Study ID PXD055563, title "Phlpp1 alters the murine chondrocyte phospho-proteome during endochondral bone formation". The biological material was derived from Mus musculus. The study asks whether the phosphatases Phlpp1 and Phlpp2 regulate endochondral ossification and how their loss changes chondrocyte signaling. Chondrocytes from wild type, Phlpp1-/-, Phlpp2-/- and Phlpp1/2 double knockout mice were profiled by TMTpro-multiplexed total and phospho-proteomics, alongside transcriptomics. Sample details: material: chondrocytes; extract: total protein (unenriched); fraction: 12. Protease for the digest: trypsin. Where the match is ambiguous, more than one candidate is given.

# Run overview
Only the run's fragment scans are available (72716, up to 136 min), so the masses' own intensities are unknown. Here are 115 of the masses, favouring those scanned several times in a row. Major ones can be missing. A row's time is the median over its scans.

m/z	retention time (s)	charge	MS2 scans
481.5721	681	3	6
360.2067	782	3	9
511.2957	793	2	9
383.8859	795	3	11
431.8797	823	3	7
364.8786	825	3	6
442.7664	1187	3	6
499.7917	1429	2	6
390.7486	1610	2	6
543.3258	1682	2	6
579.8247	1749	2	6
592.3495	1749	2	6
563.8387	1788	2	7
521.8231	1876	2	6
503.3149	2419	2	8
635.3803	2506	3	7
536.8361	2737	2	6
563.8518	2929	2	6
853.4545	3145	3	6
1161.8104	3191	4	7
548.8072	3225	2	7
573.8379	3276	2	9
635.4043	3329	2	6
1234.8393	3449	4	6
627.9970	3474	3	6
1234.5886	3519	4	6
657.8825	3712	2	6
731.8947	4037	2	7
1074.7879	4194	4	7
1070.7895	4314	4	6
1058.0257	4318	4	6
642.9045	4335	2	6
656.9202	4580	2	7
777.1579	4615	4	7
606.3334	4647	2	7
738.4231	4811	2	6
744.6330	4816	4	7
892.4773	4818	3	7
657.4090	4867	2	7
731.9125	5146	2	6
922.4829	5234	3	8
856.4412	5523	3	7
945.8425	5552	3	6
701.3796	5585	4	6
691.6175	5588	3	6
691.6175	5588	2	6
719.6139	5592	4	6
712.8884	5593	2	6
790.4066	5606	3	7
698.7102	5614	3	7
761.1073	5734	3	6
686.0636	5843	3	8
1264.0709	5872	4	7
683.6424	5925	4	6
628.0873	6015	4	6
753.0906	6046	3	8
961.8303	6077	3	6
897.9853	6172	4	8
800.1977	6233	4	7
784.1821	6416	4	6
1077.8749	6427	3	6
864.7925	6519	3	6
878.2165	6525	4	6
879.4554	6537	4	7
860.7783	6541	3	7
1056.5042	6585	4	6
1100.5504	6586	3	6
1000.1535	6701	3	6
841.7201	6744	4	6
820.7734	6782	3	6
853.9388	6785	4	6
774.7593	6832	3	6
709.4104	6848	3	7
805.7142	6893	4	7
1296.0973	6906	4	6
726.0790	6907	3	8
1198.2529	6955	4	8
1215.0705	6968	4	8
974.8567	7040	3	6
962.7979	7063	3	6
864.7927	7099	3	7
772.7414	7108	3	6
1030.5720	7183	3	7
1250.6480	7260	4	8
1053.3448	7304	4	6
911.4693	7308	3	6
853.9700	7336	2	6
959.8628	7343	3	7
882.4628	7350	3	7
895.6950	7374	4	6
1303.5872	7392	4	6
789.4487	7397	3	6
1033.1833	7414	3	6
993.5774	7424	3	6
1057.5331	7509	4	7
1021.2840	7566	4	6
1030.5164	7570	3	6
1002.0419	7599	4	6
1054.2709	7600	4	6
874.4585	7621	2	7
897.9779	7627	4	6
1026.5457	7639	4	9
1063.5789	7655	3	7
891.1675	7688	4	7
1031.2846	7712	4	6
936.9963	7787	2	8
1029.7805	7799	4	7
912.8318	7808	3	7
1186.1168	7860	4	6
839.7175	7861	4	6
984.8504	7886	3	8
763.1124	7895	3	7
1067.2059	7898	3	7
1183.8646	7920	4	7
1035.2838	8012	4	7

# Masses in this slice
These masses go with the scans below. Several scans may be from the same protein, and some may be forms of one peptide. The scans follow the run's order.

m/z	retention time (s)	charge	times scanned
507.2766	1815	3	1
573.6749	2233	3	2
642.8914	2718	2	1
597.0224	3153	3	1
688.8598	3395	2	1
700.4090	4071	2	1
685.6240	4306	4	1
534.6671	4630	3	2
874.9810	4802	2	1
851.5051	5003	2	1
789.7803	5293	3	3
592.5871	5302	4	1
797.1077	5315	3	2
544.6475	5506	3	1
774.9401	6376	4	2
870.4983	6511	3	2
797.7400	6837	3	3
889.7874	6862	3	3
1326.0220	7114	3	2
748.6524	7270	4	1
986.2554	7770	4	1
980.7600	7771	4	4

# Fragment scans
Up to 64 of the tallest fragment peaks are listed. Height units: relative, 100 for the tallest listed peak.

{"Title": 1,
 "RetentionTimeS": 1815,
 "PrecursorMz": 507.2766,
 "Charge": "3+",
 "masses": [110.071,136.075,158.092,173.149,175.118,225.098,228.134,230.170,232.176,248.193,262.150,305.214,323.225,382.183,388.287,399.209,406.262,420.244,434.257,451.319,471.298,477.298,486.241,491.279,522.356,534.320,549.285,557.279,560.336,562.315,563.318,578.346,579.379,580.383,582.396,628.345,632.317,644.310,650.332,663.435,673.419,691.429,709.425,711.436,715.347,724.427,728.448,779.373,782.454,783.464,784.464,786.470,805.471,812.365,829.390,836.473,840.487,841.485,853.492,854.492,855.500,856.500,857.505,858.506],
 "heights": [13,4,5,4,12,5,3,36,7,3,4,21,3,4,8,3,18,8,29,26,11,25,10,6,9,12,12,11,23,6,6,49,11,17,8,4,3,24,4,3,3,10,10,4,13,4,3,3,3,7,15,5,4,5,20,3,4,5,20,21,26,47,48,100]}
Fragment matches:
175.118 y1 +R
262.150 y2 +S
399.209 y3 +H
486.241 y4 +S
557.279 y5 +A
644.310 y6 +S
715.347 y7 +A
829.390 y8 +N
406.262 b1 +[+304.2071]-T
477.298 b2 +A
578.346 b3 +T
691.429 b4 +I
805.471 b5 +N
158.092 y1-NH3
382.183 y3-NH3
812.365 y8-NH3
560.336 b3-H2O
673.419 b4-H2O
858.506 b6-H2O
663.435 a4
225.098 int(SH)
228.134 int(IN)
110.071 H immonium
305.214 tag ion
Possible sequences: {"[+304.2071]-TATINASASHSR": "99%"}
Protein: Prostaglandin G/H synthase 2 (Ptgs2, Q05769)

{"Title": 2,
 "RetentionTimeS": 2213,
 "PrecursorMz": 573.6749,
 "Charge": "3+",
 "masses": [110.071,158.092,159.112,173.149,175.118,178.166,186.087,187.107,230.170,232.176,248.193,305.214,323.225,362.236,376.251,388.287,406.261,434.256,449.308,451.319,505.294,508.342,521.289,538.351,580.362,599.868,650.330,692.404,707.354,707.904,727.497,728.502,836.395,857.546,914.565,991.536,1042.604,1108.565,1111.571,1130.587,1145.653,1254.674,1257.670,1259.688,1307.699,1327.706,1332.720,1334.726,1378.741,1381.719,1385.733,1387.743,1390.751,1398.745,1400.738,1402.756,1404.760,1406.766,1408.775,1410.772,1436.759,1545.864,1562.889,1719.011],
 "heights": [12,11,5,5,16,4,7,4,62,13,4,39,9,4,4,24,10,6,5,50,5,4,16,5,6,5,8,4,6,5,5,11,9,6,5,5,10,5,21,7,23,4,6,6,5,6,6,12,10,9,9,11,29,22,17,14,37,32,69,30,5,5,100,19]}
Fragment matches:
451.319 y1 +K[+304.2071]
599.868 y5²⁺
406.261 b1 +[+304.2071]-T
521.289 b2 +D
650.330 b3 +E
707.354 b4 +G
836.395 b5 +E
1719.011 p
305.214 tag ion
Possible sequences: {"[+304.2071]-TDEGEK[+304.2071]K[+304.2071]": "90%"}
Protein: Laminin subunit beta-1 (Lamb1, P02469)

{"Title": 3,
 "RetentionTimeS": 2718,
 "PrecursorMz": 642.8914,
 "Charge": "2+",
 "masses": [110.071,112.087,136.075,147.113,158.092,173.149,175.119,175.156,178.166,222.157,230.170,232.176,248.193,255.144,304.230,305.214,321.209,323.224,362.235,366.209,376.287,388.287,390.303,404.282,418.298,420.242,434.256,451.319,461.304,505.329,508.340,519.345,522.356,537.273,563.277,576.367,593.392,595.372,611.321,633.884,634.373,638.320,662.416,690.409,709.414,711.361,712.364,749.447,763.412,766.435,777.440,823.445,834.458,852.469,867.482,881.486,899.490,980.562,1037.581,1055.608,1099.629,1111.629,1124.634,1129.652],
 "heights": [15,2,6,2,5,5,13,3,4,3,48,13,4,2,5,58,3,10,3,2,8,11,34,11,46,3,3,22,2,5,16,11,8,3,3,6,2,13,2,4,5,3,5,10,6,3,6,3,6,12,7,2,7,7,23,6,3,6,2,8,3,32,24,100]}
Fragment matches:
451.319 y1 +K[+304.2071]
508.340 y2 +G
595.372 y3 +S
709.414 y4 +N
766.435 y5 +G
867.482 y6 +T
418.298 b1 +[+304.2071]-I
519.345 b2 +T
576.367 b3 +G
690.409 b4 +N
777.440 b5 +S
834.458 b6 +G
390.303 a1
662.416 a4
749.447 a5
633.884 p-H2O²⁺
634.373 p-NH3²⁺
305.214 tag ion
Possible sequences: {"[+304.2071]-ITGNSGK[+304.2071]": "99%"}
Protein: Copper chaperone for superoxide dismutase (Ccs, Q9WU84)

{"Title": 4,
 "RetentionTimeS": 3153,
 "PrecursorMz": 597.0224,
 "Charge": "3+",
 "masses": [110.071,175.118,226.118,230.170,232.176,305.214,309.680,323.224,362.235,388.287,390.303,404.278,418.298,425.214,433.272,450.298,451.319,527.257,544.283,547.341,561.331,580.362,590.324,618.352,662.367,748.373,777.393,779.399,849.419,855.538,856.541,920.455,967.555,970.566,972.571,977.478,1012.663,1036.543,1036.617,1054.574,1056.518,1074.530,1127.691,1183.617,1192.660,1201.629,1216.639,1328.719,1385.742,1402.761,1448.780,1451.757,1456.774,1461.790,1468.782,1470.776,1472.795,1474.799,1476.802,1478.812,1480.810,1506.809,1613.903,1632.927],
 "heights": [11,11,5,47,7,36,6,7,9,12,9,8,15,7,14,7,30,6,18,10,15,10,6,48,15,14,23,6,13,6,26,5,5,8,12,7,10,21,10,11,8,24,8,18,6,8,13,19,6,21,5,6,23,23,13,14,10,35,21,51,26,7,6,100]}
Fragment matches:
451.319 y1 +K[+304.2071]
580.362 y2 +E
1012.663 y3 +K[+304.2071]
1127.691 y4 +D
418.298 b1 +[+304.2071]-L
547.341 b2 +E
662.367 b3 +D
777.393 b4 +D
1192.660 b5-NH3
390.303 a1
305.214 tag ion
Possible sequences: {"[+304.2071]-LEDDK[+304.2071]EK[+304.2071]": "90%"}
Protein: Transcriptional regulator QRICH1 (Qrich1, Q3UA37)

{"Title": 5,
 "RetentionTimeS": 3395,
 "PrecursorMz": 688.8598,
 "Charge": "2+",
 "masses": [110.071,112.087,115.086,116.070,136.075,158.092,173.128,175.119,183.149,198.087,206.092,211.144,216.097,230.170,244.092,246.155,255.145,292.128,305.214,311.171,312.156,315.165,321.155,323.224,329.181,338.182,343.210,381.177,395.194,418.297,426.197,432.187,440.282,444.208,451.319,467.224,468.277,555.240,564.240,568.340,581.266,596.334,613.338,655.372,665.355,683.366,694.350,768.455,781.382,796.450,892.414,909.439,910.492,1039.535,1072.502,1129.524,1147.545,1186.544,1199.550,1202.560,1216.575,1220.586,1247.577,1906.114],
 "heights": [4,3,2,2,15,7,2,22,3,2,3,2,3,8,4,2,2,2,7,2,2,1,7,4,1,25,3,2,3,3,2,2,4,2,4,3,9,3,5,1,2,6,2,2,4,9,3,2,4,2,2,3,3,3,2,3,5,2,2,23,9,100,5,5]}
Fragment matches:
175.119 y1 +R
338.182 y2 +Y
467.224 y3 +E
581.266 y4 +N
694.350 y5 +L
781.382 y6 +S
909.439 y7 +Q
468.277 b1 +[+304.2071]-Y
596.334 b2 +Q
683.366 b3 +S
796.450 b4 +L
910.492 b5 +N
1039.535 b6 +E
158.092 y1-NH3
321.155 y2-NH3
564.240 y4-NH3
892.414 y7-NH3
665.355 b3-H2O
440.282 a1
568.340 a2
655.372 a3
768.455 a4
311.171 int(QSL-H2O)
315.165 int(SLN)
329.181 int(QSL)
444.208 int(SLNE)
112.087 R-NH3 immonium
136.075 Y immonium
305.214 tag ion
Possible sequences: {"[+304.2071]-YQSLNEYR": "99%"}
Protein: Prostaglandin G/H synthase 2 (Ptgs2, Q05769)

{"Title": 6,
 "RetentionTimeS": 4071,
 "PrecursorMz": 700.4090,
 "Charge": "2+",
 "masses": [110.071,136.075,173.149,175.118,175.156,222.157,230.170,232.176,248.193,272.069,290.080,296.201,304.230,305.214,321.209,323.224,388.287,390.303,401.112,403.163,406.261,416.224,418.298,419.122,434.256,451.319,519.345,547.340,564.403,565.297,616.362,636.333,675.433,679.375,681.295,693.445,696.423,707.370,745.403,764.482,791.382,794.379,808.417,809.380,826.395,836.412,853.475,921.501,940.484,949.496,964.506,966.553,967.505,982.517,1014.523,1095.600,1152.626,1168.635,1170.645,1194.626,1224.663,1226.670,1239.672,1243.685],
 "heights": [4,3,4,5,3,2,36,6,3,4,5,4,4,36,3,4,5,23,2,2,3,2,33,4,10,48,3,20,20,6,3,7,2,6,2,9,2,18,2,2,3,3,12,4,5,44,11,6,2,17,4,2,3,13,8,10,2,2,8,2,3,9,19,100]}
Fragment matches:
451.319 y1 +K[+304.2071]
564.403 y2 +L
693.445 y3 +E
764.482 y4 +A
966.553 y6 +MA
434.256 b1 +[+304.2071]-E
565.297 b2 +M
636.333 b3 +A
707.370 b4 +A
836.412 b5 +E
949.496 b6 +L
675.433 y3-H2O
406.261 a1
679.375 a4
808.417 a5
921.501 a6
403.163 int(MAAE)
305.214 tag ion
Possible sequences: {"[+304.2071]-EMAAELK[+304.2071]": "95%"}
Protein: Prostaglandin G/H synthase 2 (Ptgs2, Q05769) (or a close relative)

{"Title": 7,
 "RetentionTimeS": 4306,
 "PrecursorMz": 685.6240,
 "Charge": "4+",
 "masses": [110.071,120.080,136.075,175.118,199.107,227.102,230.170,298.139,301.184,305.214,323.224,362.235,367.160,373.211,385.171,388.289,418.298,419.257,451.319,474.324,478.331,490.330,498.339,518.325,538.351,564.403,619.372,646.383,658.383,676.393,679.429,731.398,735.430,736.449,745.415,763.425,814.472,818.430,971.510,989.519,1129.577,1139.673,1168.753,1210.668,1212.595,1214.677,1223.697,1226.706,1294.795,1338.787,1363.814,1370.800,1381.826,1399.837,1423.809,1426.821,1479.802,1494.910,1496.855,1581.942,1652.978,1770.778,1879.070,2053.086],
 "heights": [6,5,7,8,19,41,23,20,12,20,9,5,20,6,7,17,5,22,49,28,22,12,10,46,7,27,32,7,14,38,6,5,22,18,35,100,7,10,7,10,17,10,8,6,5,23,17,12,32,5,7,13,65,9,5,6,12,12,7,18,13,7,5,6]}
Fragment matches:
451.319 y1 +K[+304.2071]
564.403 y2 +L
679.429 y3 +D
736.449 y4 +G
1168.753 y5 +K[+304.2071]
1479.802 y8 +SGS[+79.9663]
362.235 b1 +[+304.2071]-G
419.257 b2 +G
518.325 b3 +V
619.372 b4 +T
676.393 b5 +G
763.425 b6 +S
989.519 b8 +PE
1294.795 y7-H3PO4
1381.826 y8-H3PO4
731.398 y8-H2O²⁺
1494.910 y9-H3PO4
1581.942 y10-H3PO4
1652.978 y11-H3PO4
1879.070 y13-H3PO4
658.383 b5-H2O
745.415 b6-H2O
971.510 b8-H2O
1129.577 b10-H2O
490.330 a3
735.430 a6
199.107 int(PE-CO)
227.102 int(PE)
298.139 int(PEA)
385.171 int(SPEA)
305.214 tag ion
Possible sequences: {"[+304.2071]-GGVTGSPEASISGS[+79.9663]K[+304.2071]GDLK[+304.2071]": "75%", "[+304.2071]-GGVTGSPEASIS[+79.9663]GSK[+304.2071]GDLK[+304.2071]": "15%", "[+304.2071]-GGVTGSPEAS[+79.9663]ISGSK[+304.2071]GDLK[+304.2071]": "10%"}
Too few site-determining ions to place the modification firmly.
Protein: AHNAK nucleoprotein (Ahnak, E9Q616)

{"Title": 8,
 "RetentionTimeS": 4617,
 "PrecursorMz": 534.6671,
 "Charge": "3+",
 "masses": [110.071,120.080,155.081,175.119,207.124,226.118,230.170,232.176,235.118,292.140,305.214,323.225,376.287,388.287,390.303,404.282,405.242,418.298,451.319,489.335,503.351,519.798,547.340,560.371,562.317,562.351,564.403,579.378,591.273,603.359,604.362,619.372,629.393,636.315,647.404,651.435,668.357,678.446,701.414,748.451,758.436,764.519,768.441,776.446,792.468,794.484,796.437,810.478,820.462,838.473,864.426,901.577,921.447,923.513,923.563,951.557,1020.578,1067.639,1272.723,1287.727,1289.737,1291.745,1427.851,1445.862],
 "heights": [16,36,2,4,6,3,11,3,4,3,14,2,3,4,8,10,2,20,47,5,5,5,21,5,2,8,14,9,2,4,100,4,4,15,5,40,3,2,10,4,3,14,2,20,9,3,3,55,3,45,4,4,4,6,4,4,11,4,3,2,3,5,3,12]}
Fragment matches:
451.319 y1 +K[+304.2071]
564.403 y2 +L
651.435 y3 +S
764.519 y4 +L
901.577 y5 +H
418.298 b1 +[+304.2071]-L
547.340 b2 +E
604.362 b3 +G
701.414 b4 +P
838.473 b5 +H
951.557 b6 +L
519.798 b7²⁺ +S
820.462 b5-H2O
1020.578 b7-H2O
390.303 a1
810.478 a5
923.563 a6
155.081 int(GP)
207.124 int(PH-CO)
235.118 int(PH)
292.140 int(GPH)
110.071 H immonium
305.214 tag ion
Possible sequences: {"[+304.2071]-LEGPHLSLK[+304.2071]": "99%"}
Protein: AHNAK nucleoprotein (Ahnak, E9Q616)

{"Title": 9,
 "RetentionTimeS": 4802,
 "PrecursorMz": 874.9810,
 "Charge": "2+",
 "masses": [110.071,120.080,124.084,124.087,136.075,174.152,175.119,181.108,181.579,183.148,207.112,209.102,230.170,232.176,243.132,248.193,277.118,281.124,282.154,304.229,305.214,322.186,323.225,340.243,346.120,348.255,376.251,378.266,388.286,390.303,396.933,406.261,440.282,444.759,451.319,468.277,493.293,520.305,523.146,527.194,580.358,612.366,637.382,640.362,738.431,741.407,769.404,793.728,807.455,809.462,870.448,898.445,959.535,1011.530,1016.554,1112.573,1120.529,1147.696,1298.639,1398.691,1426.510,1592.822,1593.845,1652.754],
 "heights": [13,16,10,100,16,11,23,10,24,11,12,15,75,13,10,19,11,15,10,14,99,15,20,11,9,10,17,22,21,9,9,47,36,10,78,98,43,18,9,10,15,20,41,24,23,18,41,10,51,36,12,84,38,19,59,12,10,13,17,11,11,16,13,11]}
Fragment matches:
451.319 y1 +K[+304.2071]
580.358 y2 +E
637.382 y3 +G
738.431 y4 +T
406.261 b1 +[+304.2071]-T
493.293 b2 +S
640.362 b3 +F
769.404 b4 +E
898.445 b5 +E
1011.530 b6 +L
1112.573 b7 +T
1298.639 b9 +GE
378.266 a1
612.366 a3
741.407 a4
870.448 a5
120.080 F immonium
305.214 tag ion
Possible sequences: {"[+304.2071]-TSFEELTGEK[+304.2071]": "99%"}
Protein: Prostaglandin G/H synthase 2 (Ptgs2, Q05769)

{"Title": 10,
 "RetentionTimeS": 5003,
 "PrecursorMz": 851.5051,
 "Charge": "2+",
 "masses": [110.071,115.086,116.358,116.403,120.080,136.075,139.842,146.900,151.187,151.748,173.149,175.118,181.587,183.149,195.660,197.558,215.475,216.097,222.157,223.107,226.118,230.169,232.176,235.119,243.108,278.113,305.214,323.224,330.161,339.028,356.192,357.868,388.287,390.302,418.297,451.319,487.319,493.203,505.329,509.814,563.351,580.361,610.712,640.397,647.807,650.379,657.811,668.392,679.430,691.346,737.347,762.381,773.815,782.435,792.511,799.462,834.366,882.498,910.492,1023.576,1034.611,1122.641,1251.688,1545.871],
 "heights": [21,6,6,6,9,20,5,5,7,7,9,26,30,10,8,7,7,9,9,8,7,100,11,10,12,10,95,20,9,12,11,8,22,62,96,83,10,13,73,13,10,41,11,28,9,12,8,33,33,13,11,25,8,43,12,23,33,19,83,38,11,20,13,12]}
Fragment matches:
451.319 y1 +K[+304.2071]
580.361 y2 +E
679.430 y3 +V
792.511 y4 +L
1034.611 y6 +NQ
418.297 b1 +[+304.2071]-L
505.329 b2 +S
668.392 b3 +Y
782.435 b4 +N
910.492 b5 +Q
1023.576 b6 +L
1122.641 b7 +V
1251.688 b8 +E
487.319 b2-H2O
650.379 b3-H2O
390.302 a1
640.397 a3
882.498 a5
243.108 int(NQ)
278.113 int(YN)
356.192 int(NQL)
493.203 int(SYNQ)
136.075 Y immonium
305.214 tag ion
Possible sequences: {"[+304.2071]-LSYNQLVEK[+304.2071]": "99%"}
Protein: Ubiquitin carboxyl-terminal hydrolase MINDY-1 (Mindy1, Q76LS9)

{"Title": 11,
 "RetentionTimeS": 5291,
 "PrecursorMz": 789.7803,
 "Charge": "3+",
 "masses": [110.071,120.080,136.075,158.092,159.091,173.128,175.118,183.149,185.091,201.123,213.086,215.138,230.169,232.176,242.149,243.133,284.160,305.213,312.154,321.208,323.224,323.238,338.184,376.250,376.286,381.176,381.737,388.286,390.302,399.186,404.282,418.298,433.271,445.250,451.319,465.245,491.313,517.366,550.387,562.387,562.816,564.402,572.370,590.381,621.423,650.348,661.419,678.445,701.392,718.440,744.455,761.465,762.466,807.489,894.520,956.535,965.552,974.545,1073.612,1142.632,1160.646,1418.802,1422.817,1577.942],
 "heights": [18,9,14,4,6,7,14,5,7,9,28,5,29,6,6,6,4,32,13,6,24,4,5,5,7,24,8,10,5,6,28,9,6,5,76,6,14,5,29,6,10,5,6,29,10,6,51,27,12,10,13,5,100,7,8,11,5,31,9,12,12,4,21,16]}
Fragment matches:
451.319 y1 +K[+304.2071]
550.387 y2 +V
621.423 y3 +A
678.445 y4 +G
807.489 y5 +E
894.520 y6 +S
965.552 y7 +A
404.282 b1 +[+304.2071]-V
491.313 b2 +S
590.381 b3 +V
661.419 b4 +A
762.466 b5 +T
974.545 b7 +PD
1073.612 b8 +V
1160.646 b9 +S
572.370 b3-H2O
744.455 b5-H2O
956.535 b7-H2O
1142.632 b9-H2O
376.286 a1
562.387 a3
173.128 int(SL-CO)
185.091 int(PD-CO)
201.123 int(SL)
213.086 int(PD)
215.138 int(LE-CO)
243.133 int(LE)
312.154 int(PDV)
399.186 int(PDVS)
305.213 tag ion
Possible sequences: {"[+304.2071]-VSVATPDVSLEASEGAVK[+304.2071]": "99%"}
Protein: AHNAK nucleoprotein (Ahnak, E9Q616)

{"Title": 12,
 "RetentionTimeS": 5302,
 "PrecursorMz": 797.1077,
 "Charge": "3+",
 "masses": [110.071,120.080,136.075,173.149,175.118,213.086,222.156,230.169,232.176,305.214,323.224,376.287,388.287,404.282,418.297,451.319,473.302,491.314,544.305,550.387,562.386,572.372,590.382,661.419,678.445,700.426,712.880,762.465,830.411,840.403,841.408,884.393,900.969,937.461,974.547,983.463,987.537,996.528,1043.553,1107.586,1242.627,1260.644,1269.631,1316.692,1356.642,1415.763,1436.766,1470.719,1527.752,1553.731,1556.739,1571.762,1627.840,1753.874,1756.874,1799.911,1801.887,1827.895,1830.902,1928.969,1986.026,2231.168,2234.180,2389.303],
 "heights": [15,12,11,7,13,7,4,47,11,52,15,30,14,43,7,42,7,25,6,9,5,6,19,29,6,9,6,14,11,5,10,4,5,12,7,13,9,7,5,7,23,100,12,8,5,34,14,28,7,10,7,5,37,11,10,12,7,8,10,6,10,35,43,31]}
Against scan 11, the neutral mass is about 21.98 Da heavier. The peaks in common include scan 11's b2, b3, b4, b5, b7, y1, y2 and y4. Shifted by that mass: that scan's y7 to 987.537.
Fragment matches:
451.319 y1 +K[+304.2071]
550.387 y2 +V
678.445 y4 +GA
987.537 y7 +ASE[+21.9819]
1316.692 y10 +SLE
1415.763 y11 +V
1627.840 y13 +PD
1799.911 y15 +AT
1986.026 y17 +SV
404.282 b1 +[+304.2071]-V
491.314 b2 +S
590.382 b3 +V
661.419 b4 +A
762.465 b5 +T
974.547 b7 +PD
473.302 b2-H2O
572.372 b3-H2O
376.287 a1
562.386 a3
2389.303 p
305.214 tag ion
Possible sequences: {"[+304.2071]-VSVATPDVSLEASEGAVK[+304.2071] with a sodium ion in place of a proton (+21.982 Da); the site is not settled": "90%"}
Protein: AHNAK nucleoprotein (Ahnak, E9Q616)

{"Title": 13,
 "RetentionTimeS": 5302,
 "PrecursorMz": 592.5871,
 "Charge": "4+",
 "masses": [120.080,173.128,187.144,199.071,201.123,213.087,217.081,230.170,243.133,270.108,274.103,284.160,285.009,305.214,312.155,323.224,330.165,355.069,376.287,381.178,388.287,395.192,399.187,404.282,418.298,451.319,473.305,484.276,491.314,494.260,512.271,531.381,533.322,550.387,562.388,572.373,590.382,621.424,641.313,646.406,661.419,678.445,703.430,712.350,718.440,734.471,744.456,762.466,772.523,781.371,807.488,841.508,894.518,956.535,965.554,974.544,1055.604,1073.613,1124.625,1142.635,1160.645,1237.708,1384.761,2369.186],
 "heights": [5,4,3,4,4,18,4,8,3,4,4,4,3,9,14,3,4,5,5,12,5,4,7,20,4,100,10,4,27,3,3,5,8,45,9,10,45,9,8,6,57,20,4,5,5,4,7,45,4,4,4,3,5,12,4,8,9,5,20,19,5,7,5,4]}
The same neutral mass as scan 11, in a different charge state and at about the same time. The peaks in common include that scan's b9, y1, y2, y3, y4, y5, y6 and y7.
Fragment matches:
451.319 y1 +K[+304.2071]
550.387 y2 +V
621.424 y3 +A
678.445 y4 +G
807.488 y5 +E
894.518 y6 +S
965.554 y7 +A
404.282 b1 +[+304.2071]-V
491.314 b2 +S
590.382 b3 +V
661.419 b4 +A
762.466 b5 +T
974.544 b7 +PD
1073.613 b8 +V
1160.645 b9 +S
473.305 b2-H2O
572.373 b3-H2O
744.456 b5-H2O
841.508 b6-H2O
956.535 b7-H2O
1055.604 b8-H2O
1142.635 b9-H2O
1384.761 b11-H2O
376.287 a1
562.388 a3
734.471 a5
173.128 int(SL-CO)
199.071 int(SE-H2O)
201.123 int(SL)
213.087 int(PD)
217.081 int(SE)
243.133 int(LE)
274.103 int(SEG)
312.155 int(PDV)
330.165 int(SLE)
399.187 int(PDVS)
512.271 int(PDVSL)
641.313 int(PDVSLE)
305.214 tag ion
Possible sequences: {"[+304.2071]-VSVATPDVSLEASEGAVK[+304.2071]": "99%"}
Protein: AHNAK nucleoprotein (Ahnak, E9Q616)

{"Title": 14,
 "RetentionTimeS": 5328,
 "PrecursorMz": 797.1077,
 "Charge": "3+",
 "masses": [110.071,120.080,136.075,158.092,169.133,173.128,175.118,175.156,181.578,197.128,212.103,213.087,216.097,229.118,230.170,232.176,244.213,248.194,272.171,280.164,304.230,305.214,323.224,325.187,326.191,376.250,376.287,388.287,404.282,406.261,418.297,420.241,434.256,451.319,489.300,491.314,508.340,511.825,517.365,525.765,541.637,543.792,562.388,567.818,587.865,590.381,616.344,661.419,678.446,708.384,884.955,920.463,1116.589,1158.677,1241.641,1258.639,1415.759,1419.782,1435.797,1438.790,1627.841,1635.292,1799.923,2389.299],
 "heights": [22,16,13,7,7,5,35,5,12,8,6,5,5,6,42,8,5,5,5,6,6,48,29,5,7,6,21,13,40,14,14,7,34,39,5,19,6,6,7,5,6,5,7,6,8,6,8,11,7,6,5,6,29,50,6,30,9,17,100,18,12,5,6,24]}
Same precursor as scan 12 and at about the same time. A modification may sit on another residue here, which would move the fragments between the two sites. Shared peaks include scan 12's b2, b3, b4, y1, y4, y11, y13 and y15.
Fragment matches:
451.319 y1 +K[+304.2071]
678.446 y4 +GAV
1116.589 y8
1415.759 y11 +VSL
708.384 y11²⁺
1627.841 y13 +PD
1799.923 y15 +AT
404.282 b1 +[+304.2071]-V
491.314 b2 +S
590.381 b3 +V
661.419 b4 +A
376.287 a1
562.388 a3
2389.299 p
305.214 tag ion
Possible sequences: {"[+304.2071]-VSVATPDVSLEASEGAVK[+304.2071] and a sodium ion in place of a proton (+21.982 Da), position not fixed by the fragments": "90%"}
Protein: AHNAK nucleoprotein (Ahnak, E9Q616)

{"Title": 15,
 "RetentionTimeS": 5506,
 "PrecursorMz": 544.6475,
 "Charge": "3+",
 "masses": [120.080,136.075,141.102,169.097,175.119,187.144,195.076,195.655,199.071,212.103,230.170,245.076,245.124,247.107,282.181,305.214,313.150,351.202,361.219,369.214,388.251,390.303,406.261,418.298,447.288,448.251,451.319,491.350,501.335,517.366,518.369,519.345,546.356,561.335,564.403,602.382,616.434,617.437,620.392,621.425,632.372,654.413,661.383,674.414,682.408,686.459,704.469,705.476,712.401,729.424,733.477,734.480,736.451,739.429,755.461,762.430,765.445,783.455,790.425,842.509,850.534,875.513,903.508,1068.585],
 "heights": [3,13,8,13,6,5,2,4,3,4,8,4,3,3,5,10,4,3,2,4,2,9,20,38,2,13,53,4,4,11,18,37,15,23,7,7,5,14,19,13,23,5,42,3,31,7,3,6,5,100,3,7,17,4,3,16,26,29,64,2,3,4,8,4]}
Fragment matches:
175.119 y1 +R
361.219 y3 +VS
448.251 y4 +S
561.335 y5 +L
632.372 y6 +A
729.424 y7 +P
842.509 y8 +I
418.298 b1 +[+304.2071]-I
546.356 b2 +Q
661.383 b3 +D
790.425 b4 +E
903.508 b5 +I
245.124 y2-NH3
712.401 y7-NH3
390.303 a1
762.430 a4
875.513 a5
141.102 int(PA-CO)
169.097 int(PA)
245.076 int(DE)
282.181 int(IPA)
369.214 int(PALS)
305.214 tag ion
Possible sequences: {"[+304.2071]-IQDEIPALSVSR": "99%"}
Protein: 26S proteasome regulatory subunit 6B (Psmc4, P54775)

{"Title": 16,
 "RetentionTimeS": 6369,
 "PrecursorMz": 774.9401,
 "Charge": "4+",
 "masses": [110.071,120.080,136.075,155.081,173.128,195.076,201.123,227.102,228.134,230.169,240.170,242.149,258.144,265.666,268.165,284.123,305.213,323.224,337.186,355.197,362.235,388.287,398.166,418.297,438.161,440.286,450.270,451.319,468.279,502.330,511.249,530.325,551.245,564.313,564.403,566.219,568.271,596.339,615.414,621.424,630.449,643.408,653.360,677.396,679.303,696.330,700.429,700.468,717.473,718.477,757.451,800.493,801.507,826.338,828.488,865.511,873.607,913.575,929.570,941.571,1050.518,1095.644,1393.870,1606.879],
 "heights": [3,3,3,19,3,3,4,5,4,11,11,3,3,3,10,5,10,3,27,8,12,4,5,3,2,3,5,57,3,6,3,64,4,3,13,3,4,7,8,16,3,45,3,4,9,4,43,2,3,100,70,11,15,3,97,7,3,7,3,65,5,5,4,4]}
Fragment matches:
451.319 y1 +K[+304.2071]
564.403 y2 +I
621.424 y3 +G
718.477 y4 +P
865.511 y5 +M[+15.9949]
362.235 b1 +[+304.2071]-G
530.325 b3 +PA
643.408 b4 +I
700.429 b5 +G
757.451 b6 +G
828.488 b7 +A
941.571 b8 +L
1095.644 b10 +PG
700.468 y4-H2O
929.570 y6-CH4SO
502.330 a3
615.414 a4
800.493 a7
913.575 a8
155.081 int(PG)
173.128 int(IS-CO)
201.123 int(IS)
227.102 int(PE)
228.134 int(NL)
242.149 int(IQ)
258.144 int(GIS)
268.165 int(LPG)
284.123 int(GPE)
355.197 int(PGIS)
398.166 int(PEGN)
468.279 int(PGISI)
511.249 int(PEGNL)
596.339 int(PGISIQ)
305.213 tag ion
Possible sequences: {"[+304.2071]-GPAIGGALPGISIQGPEGNLQM[+15.9949]PGIK[+304.2071]": "99%"}
Protein: AHNAK nucleoprotein (Ahnak, E9Q616)

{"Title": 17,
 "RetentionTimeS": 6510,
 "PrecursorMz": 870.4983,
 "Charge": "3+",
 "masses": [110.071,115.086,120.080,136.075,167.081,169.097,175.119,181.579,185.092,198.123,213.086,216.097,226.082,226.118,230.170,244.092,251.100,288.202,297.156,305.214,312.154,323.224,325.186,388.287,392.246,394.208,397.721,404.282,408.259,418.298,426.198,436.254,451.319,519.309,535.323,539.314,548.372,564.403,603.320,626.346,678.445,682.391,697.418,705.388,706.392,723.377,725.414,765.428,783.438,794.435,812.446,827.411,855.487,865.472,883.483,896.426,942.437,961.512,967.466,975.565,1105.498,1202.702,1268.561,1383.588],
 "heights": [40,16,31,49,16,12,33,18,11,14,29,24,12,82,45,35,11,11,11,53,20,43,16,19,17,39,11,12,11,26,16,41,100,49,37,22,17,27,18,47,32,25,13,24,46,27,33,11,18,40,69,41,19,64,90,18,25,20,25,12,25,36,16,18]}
Fragment matches:
451.319 y1 +K[+304.2071]
564.403 y2 +L
678.445 y3 +N
1202.702 y8
392.246 b1 +[+304.2071]-S
539.314 b2 +F
626.346 b3 +S
725.414 b4 +V
812.446 b5 +S
883.483 b6 +A
855.487 y13-NH3²⁺
794.435 b5-H2O
865.472 b6-H2O
697.418 a4
297.156 int(APQ)
312.154 int(PDV)
325.186 int(PQV)
426.198 int(PDVN)
120.080 F immonium
305.214 tag ion
Possible sequences: {"[+304.2071]-SFSVSAPQVSIPDVNVNLK[+304.2071]": "99%"}
Protein: AHNAK nucleoprotein (Ahnak, E9Q616)

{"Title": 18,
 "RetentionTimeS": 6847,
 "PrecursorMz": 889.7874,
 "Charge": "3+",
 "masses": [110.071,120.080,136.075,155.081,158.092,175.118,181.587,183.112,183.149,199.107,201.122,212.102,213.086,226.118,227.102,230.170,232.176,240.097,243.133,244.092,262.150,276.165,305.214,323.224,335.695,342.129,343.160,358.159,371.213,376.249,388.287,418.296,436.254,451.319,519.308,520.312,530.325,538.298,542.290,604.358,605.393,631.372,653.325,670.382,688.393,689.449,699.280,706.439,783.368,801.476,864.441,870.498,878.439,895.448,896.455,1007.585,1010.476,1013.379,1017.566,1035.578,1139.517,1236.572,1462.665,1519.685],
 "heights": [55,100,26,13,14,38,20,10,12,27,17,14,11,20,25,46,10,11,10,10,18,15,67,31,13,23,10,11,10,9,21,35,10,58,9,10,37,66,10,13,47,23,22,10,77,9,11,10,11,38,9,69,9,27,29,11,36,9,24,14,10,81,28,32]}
Fragment matches:
175.118 y1 +R
262.150 y2 +S
538.298 y4 +LY
653.325 y5 +D
895.448 y7 +LE
1010.476 y8 +D
1139.517 y9 +E
1236.572 y10 +P
1462.665 y12 +PE
1519.685 y13 +G
530.325 b2 +[+304.2071]-PQ
631.372 b3 +T
688.393 b4 +G
801.476 b5 +L
1035.578 b7 +SF
158.092 y1-NH3
670.382 b4-H2O
870.498 b6-H2O
1017.566 b7-H2O
1007.585 a7
155.081 int(GP)
183.112 int(LS-H2O)
199.107 int(PE-CO)
201.122 int(LS)
227.102 int(PE)
243.133 int(LE)
342.129 int(PED)
358.159 int(EDL)
699.280 int(PEDLED)
120.080 F immonium
136.075 Y immonium
305.214 tag ion
896.455 y7 iso1
Possible sequences: {"[+304.2071]-PQTGLSFLGPEPEDLEDLYSR": "99%"}
Protein: 26S proteasome regulatory subunit 6B (Psmc4, P54775)

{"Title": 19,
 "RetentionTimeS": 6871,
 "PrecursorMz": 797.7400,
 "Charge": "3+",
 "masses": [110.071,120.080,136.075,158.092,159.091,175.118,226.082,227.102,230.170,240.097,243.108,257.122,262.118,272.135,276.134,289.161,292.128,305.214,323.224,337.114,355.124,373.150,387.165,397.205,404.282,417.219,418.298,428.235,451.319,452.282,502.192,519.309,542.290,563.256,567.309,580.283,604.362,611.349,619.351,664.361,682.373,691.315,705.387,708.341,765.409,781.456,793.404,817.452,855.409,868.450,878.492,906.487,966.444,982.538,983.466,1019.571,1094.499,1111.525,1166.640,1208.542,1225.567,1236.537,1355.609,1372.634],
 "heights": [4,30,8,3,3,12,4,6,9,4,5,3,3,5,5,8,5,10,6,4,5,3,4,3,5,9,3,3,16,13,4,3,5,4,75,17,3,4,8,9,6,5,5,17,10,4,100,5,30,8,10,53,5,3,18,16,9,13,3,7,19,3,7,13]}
Fragment matches:
175.118 y1 +R
289.161 y2 +N
417.219 y3 +Q
580.283 y4 +Y
708.341 y5 +Q
855.409 y6 +F
983.466 y7 +Q
1111.525 y8 +Q
1225.567 y9 +N
1372.634 y10 +F
452.282 b1 +[+304.2071]-F
567.309 b2 +D
664.361 b3 +P
793.404 b4 +E
906.487 b5 +L
1019.571 b6 +L
1166.640 b7 +F
158.092 y1-NH3
272.135 y2-NH3
563.256 y4-NH3
691.315 y5-NH3
966.444 y7-NH3
1094.499 y8-NH3
1208.542 y9-NH3
1355.609 y10-NH3
765.409 a4
878.492 a5
227.102 int(PE)
243.108 int(NQ)
257.122 int(QQ)
262.118 int(FN)
276.134 int(QF)
292.128 int(QY)
120.080 F immonium
136.075 Y immonium
305.214 tag ion
Possible sequences: {"[+304.2071]-FDPELLFNQQFQYQNR": "99%"}
Protein: Prostaglandin G/H synthase 2 (Ptgs2, Q05769)

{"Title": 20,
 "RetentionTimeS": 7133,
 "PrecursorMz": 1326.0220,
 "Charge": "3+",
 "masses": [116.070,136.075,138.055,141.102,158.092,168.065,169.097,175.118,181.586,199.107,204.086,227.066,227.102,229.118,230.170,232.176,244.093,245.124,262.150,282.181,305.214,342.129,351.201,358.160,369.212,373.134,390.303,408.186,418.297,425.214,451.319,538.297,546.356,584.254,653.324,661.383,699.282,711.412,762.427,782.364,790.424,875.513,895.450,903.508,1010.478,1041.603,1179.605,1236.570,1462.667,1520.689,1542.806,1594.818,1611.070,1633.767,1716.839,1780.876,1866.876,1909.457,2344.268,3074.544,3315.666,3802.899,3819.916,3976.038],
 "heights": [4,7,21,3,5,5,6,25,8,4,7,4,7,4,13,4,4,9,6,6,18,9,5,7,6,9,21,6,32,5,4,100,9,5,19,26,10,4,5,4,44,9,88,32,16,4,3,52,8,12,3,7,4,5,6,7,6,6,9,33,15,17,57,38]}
Relative to scan 18, this peptide measures about 1308.70 Da heavier. The peaks in common include that scan's y1, y2, y4, y5, y7, y8, y10 and y12. Shifted by that mass: that scan's b7 to 2344.268 (b19 here).
Fragment matches:
175.118 y1 +R
262.150 y2 +S
425.214 y3 +Y
538.297 y4 +L
653.324 y5 +D
782.364 y6 +E
895.450 y7 +L
1010.478 y8 +D
1236.570 y10 +PE
1462.667 y12 +PE
1866.876 y16
3315.666 y30
418.297 b1 +[+304.2071]-I
546.356 b2 +Q
661.383 b3 +D
790.424 b4 +E
903.508 b5 +I
2344.268 b19
158.092 y1-NH3
245.124 y2-NH3
408.186 y3-NH3
390.303 a1
762.427 a4
875.513 a5
3976.038 p
141.102 int(PA-CO)
169.097 int(PA)
199.107 int(PE-CO)
227.102 int(PE)
229.118 int(DL)
244.093 int(QD)
282.181 int(IPA)
342.129 int(PED)
358.160 int(DEI)
369.212 int(PALS)
373.134 int(QDE)
584.254 int(PEDLE)
699.282 int(PEDLED)
136.075 Y immonium
305.214 tag ion
Possible sequences: {"[+304.2071]-IQDEIPALSVSRPQTGLSFLGPEPEDLEDLYSR": "99%"}
Protein: 26S proteasome regulatory subunit 6B (Psmc4, P54775)

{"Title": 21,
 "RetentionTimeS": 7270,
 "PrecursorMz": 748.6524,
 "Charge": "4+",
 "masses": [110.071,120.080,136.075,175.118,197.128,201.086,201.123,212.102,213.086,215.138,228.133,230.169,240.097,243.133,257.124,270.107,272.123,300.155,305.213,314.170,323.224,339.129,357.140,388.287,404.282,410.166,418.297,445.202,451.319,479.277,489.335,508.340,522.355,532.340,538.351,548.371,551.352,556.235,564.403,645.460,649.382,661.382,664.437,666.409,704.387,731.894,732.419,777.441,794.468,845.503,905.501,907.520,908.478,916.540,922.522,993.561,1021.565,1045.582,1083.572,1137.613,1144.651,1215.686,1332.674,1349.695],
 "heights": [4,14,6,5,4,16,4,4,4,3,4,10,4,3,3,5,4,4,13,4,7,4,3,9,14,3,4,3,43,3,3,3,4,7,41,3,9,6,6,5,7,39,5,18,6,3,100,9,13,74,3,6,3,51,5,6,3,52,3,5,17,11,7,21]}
Fragment matches:
451.319 y1 +K[+304.2071]
538.351 y2 +S
666.409 y3 +Q
794.468 y4 +Q
922.522 y5 +Q
993.561 y6 +A
1137.613 y8 +GS
1349.695 y10 +PD
404.282 b1 +[+304.2071]-V
532.340 b2 +Q
661.382 b3 +E
732.419 b4 +A
845.503 b5 +I
916.540 b6 +A
1045.582 b7 +E
1144.651 b8 +V
1215.686 b9 +A
649.382 y3-NH3
777.441 y4-NH3
905.501 y5-NH3
1332.674 y10-NH3
201.086 int(EA)
212.102 int(NP)
213.086 int(PD)
215.138 int(EL-CO)
228.133 int(LN)
243.133 int(EL)
257.124 int(QQ)
270.107 int(PDG)
272.123 int(AAE)
300.155 int(AEV)
314.170 int(EAI)
357.140 int(PDGS)
556.235 int(PDGSAQ)
305.213 tag ion
Possible sequences: {"[+304.2071]-VQEAIAEVAAELNPDGSAQQQSK[+304.2071]": "99%"}
Protein: Glycerol-3-phosphate acyltransferase 1, mitochondrial (Gpam, Q61586)

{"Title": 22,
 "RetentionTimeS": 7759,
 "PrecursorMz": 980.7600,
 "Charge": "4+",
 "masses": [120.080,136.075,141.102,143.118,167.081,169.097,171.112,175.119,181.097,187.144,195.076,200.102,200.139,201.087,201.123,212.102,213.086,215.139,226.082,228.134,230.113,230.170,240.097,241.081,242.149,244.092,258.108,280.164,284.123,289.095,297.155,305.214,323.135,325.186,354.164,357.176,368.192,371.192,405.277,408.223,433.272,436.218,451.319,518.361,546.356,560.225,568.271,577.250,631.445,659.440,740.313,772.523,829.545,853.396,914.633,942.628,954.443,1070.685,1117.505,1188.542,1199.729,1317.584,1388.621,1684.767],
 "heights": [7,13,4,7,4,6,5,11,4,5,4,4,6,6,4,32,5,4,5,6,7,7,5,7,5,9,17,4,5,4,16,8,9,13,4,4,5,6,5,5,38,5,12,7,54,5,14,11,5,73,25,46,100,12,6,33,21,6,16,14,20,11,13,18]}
Fragment matches:
175.119 y1 +R
577.250 y4 +C[+57.0215]QN
740.313 y5 +Y
853.396 y6 +I
954.443 y7 +T
1117.505 y8 +Y
1188.542 y9 +A
1317.584 y10 +E
1388.621 y11 +A
1684.767 y14 +PAQ
433.272 b1 +[+304.2071]-Q
546.356 b2 +I
659.440 b3 +L
772.523 b4 +L
829.545 b5 +G
942.628 b6 +I
1070.685 b7 +Q
1199.729 b8 +E
560.225 y4-NH3
405.277 a1
518.361 a2
631.445 a3
914.633 a6
141.102 int(PA-CO)
143.118 int(LG-CO)
169.097 int(PA)
171.112 int(LG)
187.144 int(TI-CO)
200.102 int(AQ)
200.139 int(LN-CO)
201.087 int(AE)
212.102 int(PN)
213.086 int(DP)
215.139 int(TI)
226.082 int(NE-H2O)
228.134 int(LN)
230.113 int(QE-CO)
240.097 int(QE-H2O)
242.149 int(IQ)
244.092 int(NE)
258.108 int(QE)
284.123 int(DPA)
289.095 int(C[+57.0215]Q)
297.155 int(PAQ)
325.186 int(PNI)
357.176 int(LNE)
368.192 int(PAQA)
371.192 int(IQE)
568.271 int(PNIQD)
136.075 Y immonium
305.214 tag ion
Possible sequences: {"[+304.2071]-QILLGIQELLNEPNIQDPAQAEAYTIYC[+57.0215]QNR": "99%"}
Protein: SUMO-conjugating enzyme UBC9 (Ube2i, P63280)

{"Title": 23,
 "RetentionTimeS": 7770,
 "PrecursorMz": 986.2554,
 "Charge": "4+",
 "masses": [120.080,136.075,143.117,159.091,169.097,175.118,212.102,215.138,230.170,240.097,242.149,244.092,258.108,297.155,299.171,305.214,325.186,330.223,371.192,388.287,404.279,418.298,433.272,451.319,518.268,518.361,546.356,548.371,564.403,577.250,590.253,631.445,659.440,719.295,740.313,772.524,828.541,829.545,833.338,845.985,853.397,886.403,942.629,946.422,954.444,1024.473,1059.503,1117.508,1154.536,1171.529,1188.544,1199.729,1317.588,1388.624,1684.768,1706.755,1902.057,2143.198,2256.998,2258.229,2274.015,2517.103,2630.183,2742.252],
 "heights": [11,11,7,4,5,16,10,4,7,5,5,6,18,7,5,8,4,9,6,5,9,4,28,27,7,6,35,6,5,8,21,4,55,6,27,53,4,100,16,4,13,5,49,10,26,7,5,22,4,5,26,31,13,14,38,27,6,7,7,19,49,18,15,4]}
Relative to scan 22, this peptide measures about 21.98 Da heavier. Recurring here: scan 22's y5, y6, y7, y8, y9, y10, y11 and y14.
Fragment matches:
175.118 y1 +R
577.250 y4 +C[+57.0215]QN
740.313 y5 +Y
853.397 y6 +I
954.444 y7 +T
1117.508 y8 +Y
1188.544 y9 +A
1317.588 y10 +E
1388.624 y11 +A
1684.768 y14 +PAQ
2517.103 y21
2630.183 y22 +L
433.272 b1 +[+304.2071]-Q
546.356 b2 +I
659.440 b3 +L
772.524 b4 +L
829.545 b5 +G
942.629 b6 +I
1199.729 b8 +QE
1902.057 b14
2143.198 b16 +IQ
2258.229 b17 +D
518.361 a2
631.445 a3
169.097 int(PA)
212.102 int(PN)
215.138 int(TI)
240.097 int(QE-H2O)
242.149 int(IQ)
244.092 int(QD)
258.108 int(QE)
297.155 int(PAQ)
299.171 int(GIQ)
325.186 int(PNI)
371.192 int(IQE)
136.075 Y immonium
305.214 tag ion
Possible sequences: {"[+304.2071]-QILLGIQELLNEPNIQDPAQAEAYTIYC[+57.0215]QNR, carrying a sodium ion in place of a proton (+21.982 Da) at an undetermined site": "90%"}
Protein: SUMO-conjugating enzyme UBC9 (Ube2i, P63280)

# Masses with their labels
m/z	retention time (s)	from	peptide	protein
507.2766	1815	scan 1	[+304.2071]-TATINASASHSR	Ptgs2
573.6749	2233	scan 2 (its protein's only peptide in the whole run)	[+304.2071]-TDEGEK[+304.2071]K[+304.2071]	Lamb1 (rests on one peptide)
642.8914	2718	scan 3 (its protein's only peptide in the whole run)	[+304.2071]-ITGNSGK[+304.2071]	Ccs (rests on one peptide)
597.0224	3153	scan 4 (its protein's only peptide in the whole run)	[+304.2071]-LEDDK[+304.2071]EK[+304.2071]	Qrich1 (rests on one peptide)
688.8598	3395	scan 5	[+304.2071]-YQSLNEYR	Ptgs2
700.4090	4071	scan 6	[+304.2071]-EMAAELK[+304.2071]	Ptgs2 (or a close relative)
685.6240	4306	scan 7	[+304.2071]-GGVTGSPEASISGS[+79.9663]K[+304.2071]GDLK[+304.2071] (site uncertain)	Ahnak
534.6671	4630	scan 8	[+304.2071]-LEGPHLSLK[+304.2071]	Ahnak
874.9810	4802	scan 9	[+304.2071]-TSFEELTGEK[+304.2071]	Ptgs2
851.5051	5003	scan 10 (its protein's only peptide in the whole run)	[+304.2071]-LSYNQLVEK[+304.2071]	Mindy1 (rests on one peptide)
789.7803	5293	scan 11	[+304.2071]-VSVATPDVSLEASEGAVK[+304.2071]	Ahnak
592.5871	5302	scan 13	[+304.2071]-VSVATPDVSLEASEGAVK[+304.2071]	Ahnak
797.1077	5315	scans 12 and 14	[+304.2071]-VSVATPDVSLEASEGAVK[+304.2071], carrying a sodium ion in place of a proton (+21.982 Da) at an undetermined site	Ahnak
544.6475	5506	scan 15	[+304.2071]-IQDEIPALSVSR	Psmc4
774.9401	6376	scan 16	[+304.2071]-GPAIGGALPGISIQGPEGNLQM[+15.9949]PGIK[+304.2071]	Ahnak
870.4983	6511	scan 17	[+304.2071]-SFSVSAPQVSIPDVNVNLK[+304.2071]	Ahnak
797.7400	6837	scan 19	[+304.2071]-FDPELLFNQQFQYQNR	Ptgs2
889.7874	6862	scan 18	[+304.2071]-PQTGLSFLGPEPEDLEDLYSR	Psmc4
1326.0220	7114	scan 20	[+304.2071]-IQDEIPALSVSRPQTGLSFLGPEPEDLEDLYSR	Psmc4
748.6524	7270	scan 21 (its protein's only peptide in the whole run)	[+304.2071]-VQEAIAEVAAELNPDGSAQQQSK[+304.2071]	Gpam (rests on one peptide)
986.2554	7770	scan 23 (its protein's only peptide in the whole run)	[+304.2071]-QILLGIQELLNEPNIQDPAQAEAYTIYC[+57.0215]QNR and a sodium ion in place of a proton (+21.982 Da), position not fixed by the fragments	Ube2i (rests on one peptide)
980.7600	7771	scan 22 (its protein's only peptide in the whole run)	[+304.2071]-QILLGIQELLNEPNIQDPAQAEAYTIYC[+57.0215]QNR	Ube2i (rests on one peptide)

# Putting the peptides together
- Scans 1, 5, 6, 9 and 19: 5 peptides of Prostaglandin G/H synthase 2 (Ptgs2, Q05769). These scans cover residues 347-362, 446-453, 462-478 and 576-587 of its 604 residues. 1 of the peptides could also come from a close relative.
- Scans 7, 8, 11, 12, 13, 14, 16 and 17: 5 peptides of AHNAK nucleoprotein (Ahnak, E9Q616). These scans cover residues 4966-4984, 5053-5061, 5165-5182, 5253-5278 and 5499-5517 of its 5656 residues.
- Scans 15, 18 and 20: 3 peptides of 26S proteasome regulatory subunit 6B (Psmc4, P54775). These scans cover residues 11-43 of its 418 residues.